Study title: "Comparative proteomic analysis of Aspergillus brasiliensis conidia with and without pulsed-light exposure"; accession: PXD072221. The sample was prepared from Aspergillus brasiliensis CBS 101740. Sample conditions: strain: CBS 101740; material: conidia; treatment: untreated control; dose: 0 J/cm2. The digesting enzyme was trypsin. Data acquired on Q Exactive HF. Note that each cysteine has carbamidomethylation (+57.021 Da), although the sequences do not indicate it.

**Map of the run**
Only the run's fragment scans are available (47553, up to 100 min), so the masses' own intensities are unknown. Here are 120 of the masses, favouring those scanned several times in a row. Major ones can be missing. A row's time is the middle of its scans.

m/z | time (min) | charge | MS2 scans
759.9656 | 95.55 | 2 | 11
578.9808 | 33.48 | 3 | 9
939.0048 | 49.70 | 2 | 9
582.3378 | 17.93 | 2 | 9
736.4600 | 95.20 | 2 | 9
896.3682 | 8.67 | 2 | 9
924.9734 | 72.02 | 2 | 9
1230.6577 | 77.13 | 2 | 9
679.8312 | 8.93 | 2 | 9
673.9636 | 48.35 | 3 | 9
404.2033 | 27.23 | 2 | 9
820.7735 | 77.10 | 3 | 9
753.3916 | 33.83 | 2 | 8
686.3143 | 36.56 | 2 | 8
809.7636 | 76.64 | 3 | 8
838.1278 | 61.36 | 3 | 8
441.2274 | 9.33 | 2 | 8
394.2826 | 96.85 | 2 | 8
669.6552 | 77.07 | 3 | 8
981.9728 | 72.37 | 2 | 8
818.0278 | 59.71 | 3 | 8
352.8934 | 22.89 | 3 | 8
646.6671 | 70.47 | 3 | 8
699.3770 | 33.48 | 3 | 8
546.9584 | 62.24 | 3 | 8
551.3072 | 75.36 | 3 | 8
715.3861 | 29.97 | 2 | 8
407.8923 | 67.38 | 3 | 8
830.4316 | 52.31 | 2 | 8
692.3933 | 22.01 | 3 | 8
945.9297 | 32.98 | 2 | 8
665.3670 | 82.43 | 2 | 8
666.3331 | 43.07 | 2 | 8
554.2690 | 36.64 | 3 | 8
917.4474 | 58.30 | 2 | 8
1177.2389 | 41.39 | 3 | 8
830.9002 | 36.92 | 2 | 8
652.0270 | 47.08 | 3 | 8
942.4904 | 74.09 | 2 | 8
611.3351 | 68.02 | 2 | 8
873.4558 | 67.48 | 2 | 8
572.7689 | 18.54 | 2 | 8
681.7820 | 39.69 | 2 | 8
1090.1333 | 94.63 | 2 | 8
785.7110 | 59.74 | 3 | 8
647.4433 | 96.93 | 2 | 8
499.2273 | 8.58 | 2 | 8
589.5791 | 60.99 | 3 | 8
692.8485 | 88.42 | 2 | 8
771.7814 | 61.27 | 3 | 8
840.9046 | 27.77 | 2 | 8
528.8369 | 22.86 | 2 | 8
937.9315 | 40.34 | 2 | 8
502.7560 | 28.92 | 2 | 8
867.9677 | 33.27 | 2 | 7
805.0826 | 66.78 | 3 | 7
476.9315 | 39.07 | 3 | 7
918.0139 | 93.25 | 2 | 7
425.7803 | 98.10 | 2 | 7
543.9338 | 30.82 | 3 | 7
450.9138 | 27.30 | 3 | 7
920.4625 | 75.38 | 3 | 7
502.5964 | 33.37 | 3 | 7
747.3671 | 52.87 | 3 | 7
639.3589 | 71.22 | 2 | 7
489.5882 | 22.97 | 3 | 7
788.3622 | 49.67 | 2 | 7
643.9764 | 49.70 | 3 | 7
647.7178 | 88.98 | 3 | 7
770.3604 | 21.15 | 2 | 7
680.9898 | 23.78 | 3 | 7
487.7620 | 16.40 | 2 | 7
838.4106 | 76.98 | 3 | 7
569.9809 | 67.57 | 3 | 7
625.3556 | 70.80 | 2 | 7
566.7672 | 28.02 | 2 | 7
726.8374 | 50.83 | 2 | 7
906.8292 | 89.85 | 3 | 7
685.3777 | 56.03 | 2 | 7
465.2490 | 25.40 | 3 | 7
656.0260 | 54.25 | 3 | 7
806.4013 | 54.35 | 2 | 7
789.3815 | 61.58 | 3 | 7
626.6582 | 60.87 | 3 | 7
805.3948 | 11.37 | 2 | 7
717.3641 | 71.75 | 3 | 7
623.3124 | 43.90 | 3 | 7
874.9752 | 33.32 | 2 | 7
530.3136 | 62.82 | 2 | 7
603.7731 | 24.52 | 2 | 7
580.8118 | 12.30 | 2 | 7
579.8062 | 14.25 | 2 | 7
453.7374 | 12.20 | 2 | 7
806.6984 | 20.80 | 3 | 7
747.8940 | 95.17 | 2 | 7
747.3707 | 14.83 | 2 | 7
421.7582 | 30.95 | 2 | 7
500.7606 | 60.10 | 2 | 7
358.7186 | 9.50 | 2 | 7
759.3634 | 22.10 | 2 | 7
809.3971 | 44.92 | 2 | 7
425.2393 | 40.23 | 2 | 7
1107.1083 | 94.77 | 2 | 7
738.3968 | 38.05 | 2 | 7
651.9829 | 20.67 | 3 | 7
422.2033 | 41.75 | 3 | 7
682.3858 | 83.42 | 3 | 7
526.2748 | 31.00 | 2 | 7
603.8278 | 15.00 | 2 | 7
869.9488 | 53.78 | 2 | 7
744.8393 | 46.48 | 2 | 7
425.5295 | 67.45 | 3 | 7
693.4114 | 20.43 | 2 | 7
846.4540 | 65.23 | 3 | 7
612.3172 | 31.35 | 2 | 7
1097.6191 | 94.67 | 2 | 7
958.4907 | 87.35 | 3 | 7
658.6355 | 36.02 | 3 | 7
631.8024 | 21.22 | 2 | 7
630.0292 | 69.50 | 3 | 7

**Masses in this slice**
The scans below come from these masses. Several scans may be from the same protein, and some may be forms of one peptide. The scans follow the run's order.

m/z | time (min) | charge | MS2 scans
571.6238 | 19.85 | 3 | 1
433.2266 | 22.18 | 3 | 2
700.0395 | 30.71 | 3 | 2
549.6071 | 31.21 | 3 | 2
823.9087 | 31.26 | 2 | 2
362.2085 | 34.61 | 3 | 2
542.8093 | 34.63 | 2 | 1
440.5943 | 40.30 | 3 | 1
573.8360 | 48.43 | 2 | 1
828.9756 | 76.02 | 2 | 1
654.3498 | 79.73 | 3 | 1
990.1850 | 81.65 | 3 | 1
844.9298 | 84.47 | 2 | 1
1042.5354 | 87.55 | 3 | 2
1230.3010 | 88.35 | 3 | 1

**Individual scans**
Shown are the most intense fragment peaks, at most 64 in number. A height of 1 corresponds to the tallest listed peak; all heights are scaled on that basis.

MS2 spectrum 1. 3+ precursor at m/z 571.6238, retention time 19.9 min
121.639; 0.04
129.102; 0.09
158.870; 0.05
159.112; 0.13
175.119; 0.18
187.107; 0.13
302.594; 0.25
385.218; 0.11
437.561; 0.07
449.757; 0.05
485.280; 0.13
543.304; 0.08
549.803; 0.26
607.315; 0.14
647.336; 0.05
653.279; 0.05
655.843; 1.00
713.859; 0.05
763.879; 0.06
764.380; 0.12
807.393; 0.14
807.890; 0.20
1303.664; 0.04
Interpretation: VSTDPDEANTARPAIR (0.99)
Source protein: D-xylose 1-dehydrogenase (NADP(+), D-xylono-1,5-lactone-forming) (ASPBRDRAFT_176823, A0A1L9UN42)
Peaks accounted for: 175.119: y1+ | 449.757: y8++ | 485.280: y9++ | 549.803: y10++ | 607.315: y11++ | 655.843: y12++ | 763.879: y14++ | 807.393: y15++ | 187.107: b2+ | 647.336: y12-NH3++ | 159.112: a2+ | 807.890: y15++ 13C

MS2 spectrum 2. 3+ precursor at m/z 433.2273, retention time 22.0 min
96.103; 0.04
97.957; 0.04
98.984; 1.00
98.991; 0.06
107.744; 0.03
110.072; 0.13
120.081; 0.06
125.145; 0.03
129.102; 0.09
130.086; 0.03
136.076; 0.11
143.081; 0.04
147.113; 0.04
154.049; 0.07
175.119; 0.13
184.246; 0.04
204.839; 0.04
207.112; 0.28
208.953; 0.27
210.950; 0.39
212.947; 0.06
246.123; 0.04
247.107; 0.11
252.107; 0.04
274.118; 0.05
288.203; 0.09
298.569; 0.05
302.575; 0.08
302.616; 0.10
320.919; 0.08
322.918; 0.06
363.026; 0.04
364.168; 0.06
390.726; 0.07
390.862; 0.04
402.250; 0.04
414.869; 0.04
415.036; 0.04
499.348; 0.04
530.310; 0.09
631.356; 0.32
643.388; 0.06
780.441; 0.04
Interpretation: QYPEHLQNLR (0.99)
Source protein: 4-aminobutyrate aminotransferase (ASPBRDRAFT_133004, A0A1L9UAE8)
Peaks accounted for: 175.119: y1+ | 288.203: y2+ | 402.250: y3+ | 530.310: y4+ | 643.388: y5+ | 780.441: y6+ | 390.726: y6++ | 274.118: b2-H2O+ | 110.072: immonium H | 136.076: immonium Y

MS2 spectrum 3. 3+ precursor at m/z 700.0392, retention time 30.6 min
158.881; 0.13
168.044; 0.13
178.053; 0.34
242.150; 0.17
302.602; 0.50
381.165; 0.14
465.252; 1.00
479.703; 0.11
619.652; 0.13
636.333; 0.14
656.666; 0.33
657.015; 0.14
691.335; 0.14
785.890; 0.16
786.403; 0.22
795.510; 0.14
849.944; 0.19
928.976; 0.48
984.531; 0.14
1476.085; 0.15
Interpretation: IQGTKGEIQVDGPAFRPER (0.90)
Source protein: D-xylose 1-dehydrogenase (NADP(+), D-xylono-1,5-lactone-forming) (ASPBRDRAFT_176823, A0A1L9UN42)
Peaks accounted for: 465.252: y8++ | 636.333: y11++ | 785.890: y14++ | 849.944: y15++ | 928.976: y17++ | 619.652: y17+++ | 242.150: b2+

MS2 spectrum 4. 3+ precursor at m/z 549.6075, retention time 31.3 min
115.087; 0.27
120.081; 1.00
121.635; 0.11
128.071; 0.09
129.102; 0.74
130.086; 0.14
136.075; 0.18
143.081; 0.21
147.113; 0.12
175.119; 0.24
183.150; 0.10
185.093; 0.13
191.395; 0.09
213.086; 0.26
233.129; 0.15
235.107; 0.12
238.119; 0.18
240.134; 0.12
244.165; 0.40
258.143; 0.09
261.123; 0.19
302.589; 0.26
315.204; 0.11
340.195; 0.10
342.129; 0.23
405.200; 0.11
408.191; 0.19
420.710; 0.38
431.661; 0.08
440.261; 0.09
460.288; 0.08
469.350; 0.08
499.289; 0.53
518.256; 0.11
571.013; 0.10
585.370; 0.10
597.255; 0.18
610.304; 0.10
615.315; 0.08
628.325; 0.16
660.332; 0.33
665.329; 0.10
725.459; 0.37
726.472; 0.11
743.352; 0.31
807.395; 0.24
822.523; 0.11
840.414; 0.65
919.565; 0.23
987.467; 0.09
Interpretation: AAEKPYFPDEPSAPK (0.99)
Source protein: 4-aminobutyrate aminotransferase (ASPBRDRAFT_133004, A0A1L9UAE8)
Peaks accounted for: 147.113: y1+ | 244.165: y2+ | 315.204: y3+ | 499.289: y5+ | 628.325: y6+ | 743.352: y7+ | 840.414: y8+ | 420.710: y8++ | 987.467: y9+ | 143.081: b2+ | 660.332: b6+ | 807.395: b7+ | 129.102: y1-H2O+ | 130.086: y1-NH3+ | 240.134: b5-H2O++ | 115.087: a2+ | 185.093: internal-PS | 213.086: internal-PD | 233.129: internal-PY-CO | 258.143: internal-EK | 261.123: internal-PY | 342.129: internal-PDE | 408.191: internal-PYF | 518.256: internal-EKPY | 597.255: internal-PDEPSA | 120.081: immonium F | 136.075: immonium Y

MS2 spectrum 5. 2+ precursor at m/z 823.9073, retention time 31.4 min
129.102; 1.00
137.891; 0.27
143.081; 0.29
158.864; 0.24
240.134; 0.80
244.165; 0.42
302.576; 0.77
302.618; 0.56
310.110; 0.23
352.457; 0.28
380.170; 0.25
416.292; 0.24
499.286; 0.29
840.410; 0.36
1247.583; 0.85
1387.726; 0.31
The same neutral mass as scan 4, at another charge and at about the same time. The peaks in common include scan 4's b2+, y2+, y5+ and y8+.
Interpretation: AAEKPYFPDEPSAPK (0.90)
Source protein: 4-aminobutyrate aminotransferase (ASPBRDRAFT_133004, A0A1L9UAE8)
Peaks accounted for: 244.165: y2+ | 499.286: y5+ | 840.410: y8+ | 1247.583: y11+ | 143.081: b2+ | 129.102: y1-H2O+

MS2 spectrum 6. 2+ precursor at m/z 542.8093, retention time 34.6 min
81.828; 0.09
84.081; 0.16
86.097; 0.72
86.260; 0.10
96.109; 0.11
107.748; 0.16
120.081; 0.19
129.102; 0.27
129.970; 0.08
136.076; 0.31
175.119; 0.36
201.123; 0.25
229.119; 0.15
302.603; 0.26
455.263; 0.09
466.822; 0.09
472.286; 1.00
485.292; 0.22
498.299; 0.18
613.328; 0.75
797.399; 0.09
Interpretation: DLLRDPSIR (0.99)
Source protein: D-xylose 1-dehydrogenase (NADP(+), D-xylono-1,5-lactone-forming) (ASPBRDRAFT_176823, A0A1L9UN42)
Peaks accounted for: 175.119: y1+ | 472.286: y4+ | 485.292: y8++ | 229.119: b2+ | 498.299: b4+ | 613.328: b5+ | 455.263: y4-NH3+ | 201.123: a2+ | 86.097: immonium L/I

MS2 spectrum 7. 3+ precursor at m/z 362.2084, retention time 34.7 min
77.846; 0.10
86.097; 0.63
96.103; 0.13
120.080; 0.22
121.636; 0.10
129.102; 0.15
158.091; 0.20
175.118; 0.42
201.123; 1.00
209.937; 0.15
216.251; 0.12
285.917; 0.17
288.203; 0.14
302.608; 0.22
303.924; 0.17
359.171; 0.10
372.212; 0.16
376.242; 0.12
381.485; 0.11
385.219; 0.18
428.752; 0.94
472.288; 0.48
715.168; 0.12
Interpretation: DLLRDPSIR (0.99)
Source protein: D-xylose 1-dehydrogenase (NADP(+), D-xylono-1,5-lactone-forming) (ASPBRDRAFT_176823, A0A1L9UN42)
Peaks accounted for: 175.118: y1+ | 288.203: y2+ | 472.288: y4+ | 372.212: y6++ | 428.752: y7++ | 158.091: y1-NH3+ | 201.123: a2+ | 385.219: internal-LRD | 86.097: immonium L/I

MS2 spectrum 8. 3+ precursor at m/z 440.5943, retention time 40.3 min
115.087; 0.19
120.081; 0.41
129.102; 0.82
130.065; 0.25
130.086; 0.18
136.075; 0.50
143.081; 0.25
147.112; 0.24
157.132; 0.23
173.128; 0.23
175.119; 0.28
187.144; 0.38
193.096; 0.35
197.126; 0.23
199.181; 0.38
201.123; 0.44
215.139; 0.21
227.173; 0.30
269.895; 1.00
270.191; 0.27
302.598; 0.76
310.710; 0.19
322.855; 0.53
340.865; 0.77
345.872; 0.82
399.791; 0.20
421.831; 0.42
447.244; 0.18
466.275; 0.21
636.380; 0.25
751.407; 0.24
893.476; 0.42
Interpretation: VTIIAADGLYKR (0.99)
Source protein: E3 ubiquitin-protein ligase (ASPBRDRAFT_122598, A0A1L9UQX8)
Peaks accounted for: 175.119: y1+ | 466.275: y3+ | 636.380: y5+ | 751.407: y6+ | 893.476: y8+ | 447.244: y8++ | 201.123: b2+ | 173.128: a2+ | 136.075: immonium Y

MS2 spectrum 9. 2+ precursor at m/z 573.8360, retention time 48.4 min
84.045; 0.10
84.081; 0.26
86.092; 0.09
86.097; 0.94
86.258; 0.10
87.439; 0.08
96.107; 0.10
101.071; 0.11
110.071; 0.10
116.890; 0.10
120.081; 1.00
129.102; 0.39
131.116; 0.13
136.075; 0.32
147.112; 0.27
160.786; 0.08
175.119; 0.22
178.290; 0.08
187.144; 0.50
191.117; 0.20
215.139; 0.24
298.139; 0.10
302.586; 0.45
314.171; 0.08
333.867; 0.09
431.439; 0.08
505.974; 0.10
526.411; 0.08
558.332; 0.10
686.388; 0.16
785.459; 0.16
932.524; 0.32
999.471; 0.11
Interpretation: TIFVQQLAAR (0.99)
Source protein: RRM domain-containing protein (ASPBRDRAFT_27243, A0A1L9UR86)
Peaks accounted for: 175.119: y1+ | 558.332: y5+ | 686.388: y6+ | 785.459: y7+ | 932.524: y8+ | 215.139: b2+ | 187.144: a2+ | 84.045: immonium Q-NH3 | 86.097: immonium L/I | 101.071: immonium Q | 120.081: immonium F

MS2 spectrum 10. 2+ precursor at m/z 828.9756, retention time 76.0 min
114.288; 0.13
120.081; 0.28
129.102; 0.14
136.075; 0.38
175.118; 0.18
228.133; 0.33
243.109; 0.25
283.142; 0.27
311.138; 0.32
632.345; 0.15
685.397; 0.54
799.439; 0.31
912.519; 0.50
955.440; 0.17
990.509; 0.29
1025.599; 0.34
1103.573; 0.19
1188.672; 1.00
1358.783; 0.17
Interpretation: INAGIYILNPSVLNR (0.99)
Source protein: Mannose-1-phosphate guanyltransferase (ASPBRDRAFT_196573, A0A1L9UHB7)
Peaks accounted for: 175.118: y1+ | 685.397: y6+ | 799.439: y7+ | 912.519: y8+ | 1025.599: y9+ | 1188.672: y10+ | 1358.783: y12+ | 228.133: b2+ | 632.345: b6+ | 243.109: internal-NAG | 136.075: immonium Y

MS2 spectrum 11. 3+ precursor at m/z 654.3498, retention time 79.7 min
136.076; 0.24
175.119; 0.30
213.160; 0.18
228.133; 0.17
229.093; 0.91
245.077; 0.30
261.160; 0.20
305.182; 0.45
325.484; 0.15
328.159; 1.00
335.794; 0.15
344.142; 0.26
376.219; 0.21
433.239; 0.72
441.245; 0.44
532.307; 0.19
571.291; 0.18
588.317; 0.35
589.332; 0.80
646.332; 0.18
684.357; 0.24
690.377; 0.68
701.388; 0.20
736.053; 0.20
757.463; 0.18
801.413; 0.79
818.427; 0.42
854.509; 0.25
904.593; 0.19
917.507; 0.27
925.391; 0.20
Interpretation: NNVLFIVDEVQTGVGATGK (0.99)
Source protein: 4-aminobutyrate aminotransferase (ASPBRDRAFT_133004, A0A1L9UAE8)
Peaks accounted for: 305.182: y3+ | 376.219: y4+ | 433.239: y5+ | 532.307: y6+ | 589.332: y7+ | 690.377: y8+ | 818.427: y9+ | 917.507: y10+ | 229.093: b2+ | 328.159: b3+ | 441.245: b4+ | 588.317: b5+ | 701.388: b6+ | 801.413: y9-NH3+ | 571.291: b5-NH3+ | 213.160: internal-VL | 228.133: internal-VQ | 245.077: internal-DE | 261.160: internal-LF | 344.142: internal-VDE

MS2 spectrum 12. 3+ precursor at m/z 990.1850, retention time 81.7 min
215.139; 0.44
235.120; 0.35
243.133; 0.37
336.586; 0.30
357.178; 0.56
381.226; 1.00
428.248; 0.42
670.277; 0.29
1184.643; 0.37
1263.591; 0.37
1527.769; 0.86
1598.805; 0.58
Interpretation: LENVTVLGDDVTIADEVYVNGGSILPHK picked at isotope +1 (0.60); else something unlisted (0.40)
Source protein: Mannose-1-phosphate guanyltransferase (ASPBRDRAFT_196573, A0A1L9UHB7), if the peptide is right
Peaks accounted for: 381.226: y3+ | 1184.643: y11+ | 1527.769: y14+ | 1598.805: y15+ | 243.133: b2+ | 357.178: b3+ | 215.139: a2+ | 235.120: internal-PH

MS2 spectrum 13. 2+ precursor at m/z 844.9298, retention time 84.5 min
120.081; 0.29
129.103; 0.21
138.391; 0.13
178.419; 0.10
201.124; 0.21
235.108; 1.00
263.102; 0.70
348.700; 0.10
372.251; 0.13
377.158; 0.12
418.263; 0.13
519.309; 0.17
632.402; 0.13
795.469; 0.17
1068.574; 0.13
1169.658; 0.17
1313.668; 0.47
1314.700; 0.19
Interpretation: DFLSGTCLYLTSLAK (0.99)
Source protein: Mannose-1-phosphate guanyltransferase (ASPBRDRAFT_196573, A0A1L9UHB7)
Peaks accounted for: 418.263: y4+ | 519.309: y5+ | 632.402: y6+ | 795.469: y7+ | 1068.574: y9+ | 1313.668: y12+ | 263.102: b2+ | 129.103: y1-H2O+ | 201.124: y2-NH3+ | 235.108: a2+ | 120.081: immonium F

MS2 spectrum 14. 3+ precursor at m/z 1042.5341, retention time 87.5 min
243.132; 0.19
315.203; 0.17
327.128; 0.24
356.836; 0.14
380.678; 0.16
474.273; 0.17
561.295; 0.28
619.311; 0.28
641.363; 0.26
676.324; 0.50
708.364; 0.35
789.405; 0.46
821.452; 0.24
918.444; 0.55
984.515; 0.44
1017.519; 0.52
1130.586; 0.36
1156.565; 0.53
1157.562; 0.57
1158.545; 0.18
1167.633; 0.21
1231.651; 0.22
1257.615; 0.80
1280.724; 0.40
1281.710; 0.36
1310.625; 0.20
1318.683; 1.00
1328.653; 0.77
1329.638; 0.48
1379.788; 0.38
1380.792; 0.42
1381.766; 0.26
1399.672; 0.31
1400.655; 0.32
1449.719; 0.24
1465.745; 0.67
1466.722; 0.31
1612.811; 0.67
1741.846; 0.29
Interpretation: GIIEEIERLNLVEN[Deamidated]TAATGDYLFSGLER picked at isotope +2 (0.75); else GIIEEIERLNLVENTAATGDYLFSGLER picked at isotope +3 (0.10); else something unlisted (0.15)
Deamidation and a 13C precursor both add about 1 Da.
Source protein: 4-aminobutyrate aminotransferase (ASPBRDRAFT_133004, A0A1L9UAE8)
Fragments explained for the leading candidate: 474.273: y4+ | 561.295: y5+ | 708.364: y6+ | 821.452: y7+ | 984.515: y8+ | 1156.565: y10+ | 1257.615: y11+ | 1328.653: y12+ | 1399.672: y13+ | 1167.633: b10+ | 1280.724: b11+ | 1379.788: b12+ | 1310.625: y12-H2O+ | 1466.722: b27-NH3++ | 1157.562: y10+ 13C | 1380.792: b12+ 13C

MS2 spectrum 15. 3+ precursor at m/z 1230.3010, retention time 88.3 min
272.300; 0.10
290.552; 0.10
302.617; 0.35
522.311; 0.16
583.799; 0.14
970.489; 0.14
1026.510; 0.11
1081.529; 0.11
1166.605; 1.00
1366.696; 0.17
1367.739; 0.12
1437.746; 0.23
Interpretation: SNGNYIADLDGNVLLDVYAQIASIPVGYNNPHLR picked at isotope +3 (0.45); else SN[Deamidated]GNYIADLDGNVLLDVYAQIASIPVGYNNPHLR picked at isotope +2 (0.10); else something unlisted (0.45)
Deamidation and a 13C precursor both add about 1 Da.
Source protein: 4-aminobutyrate aminotransferase (ASPBRDRAFT_133004, A0A1L9UAE8), if the peptide is right
Fragments explained for the leading candidate: 522.311: y4+ | 970.489: y8+ | 1166.605: y10+ | 583.799: y10++ | 1366.696: y12+ | 1437.746: y13+

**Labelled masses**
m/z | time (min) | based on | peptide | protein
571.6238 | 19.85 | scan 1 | VSTDPDEANTARPAIR | D-xylose 1-dehydrogenase (NADP(+), D-xylono-1,5-lactone-forming) (A0A1L9UN42)
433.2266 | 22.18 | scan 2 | QYPEHLQNLR | 4-aminobutyrate aminotransferase (A0A1L9UAE8)
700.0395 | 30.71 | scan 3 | IQGTKGEIQVDGPAFRPER | D-xylose 1-dehydrogenase (NADP(+), D-xylono-1,5-lactone-forming) (A0A1L9UN42)
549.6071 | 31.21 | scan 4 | AAEKPYFPDEPSAPK | 4-aminobutyrate aminotransferase (A0A1L9UAE8)
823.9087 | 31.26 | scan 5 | AAEKPYFPDEPSAPK | 4-aminobutyrate aminotransferase (A0A1L9UAE8)
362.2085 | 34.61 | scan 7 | DLLRDPSIR | D-xylose 1-dehydrogenase (NADP(+), D-xylono-1,5-lactone-forming) (A0A1L9UN42)
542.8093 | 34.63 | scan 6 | DLLRDPSIR | D-xylose 1-dehydrogenase (NADP(+), D-xylono-1,5-lactone-forming) (A0A1L9UN42)
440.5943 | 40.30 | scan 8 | VTIIAADGLYKR | E3 ubiquitin-protein ligase (A0A1L9UQX8)
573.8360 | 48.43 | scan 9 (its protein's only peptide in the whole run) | TIFVQQLAAR | RRM domain-containing protein (A0A1L9UR86) (rests on one peptide)
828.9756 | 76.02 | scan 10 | INAGIYILNPSVLNR | Mannose-1-phosphate guanyltransferase (A0A1L9UHB7)
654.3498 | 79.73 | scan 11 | NNVLFIVDEVQTGVGATGK | 4-aminobutyrate aminotransferase (A0A1L9UAE8)
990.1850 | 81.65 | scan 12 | LENVTVLGDDVTIADEVYVNGGSILPHK picked at isotope +1 (uncertain) | Mannose-1-phosphate guanyltransferase (A0A1L9UHB7), if the peptide is right
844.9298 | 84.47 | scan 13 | DFLSGTCLYLTSLAK | Mannose-1-phosphate guanyltransferase (A0A1L9UHB7)
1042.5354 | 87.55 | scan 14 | GIIEEIERLNLVEN[Deamidated]TAATGDYLFSGLER picked at isotope +2 (uncertain) | 4-aminobutyrate aminotransferase (A0A1L9UAE8)
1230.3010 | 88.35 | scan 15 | SNGNYIADLDGNVLLDVYAQIASIPVGYNNPHLR picked at isotope +3 (only a guess) | 4-aminobutyrate aminotransferase (A0A1L9UAE8), if the peptide is right

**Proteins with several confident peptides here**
- Scans 1, 3, 6 and 7: 3 peptides of D-xylose 1-dehydrogenase (NADP(+), D-xylono-1,5-lactone-forming) (ASPBRDRAFT_176823, A0A1L9UN42). These scans cover residues 23-31 and 269-303 of its 386 residues.
- Scans 2, 4, 5, 11 and 14: 4 peptides of 4-aminobutyrate aminotransferase (ASPBRDRAFT_133004, A0A1L9UAE8). These scans cover residues 31-45, 318-336, 394-421 and 425-434 of its 498 residues. Scan 15 may belong here too.
- Scans 10 and 13: 2 peptides of Mannose-1-phosphate guanyltransferase (ASPBRDRAFT_196573, A0A1L9UHB7). These scans cover residues 172-186 and 225-239 of its 364 residues. Scan 12 may belong here too.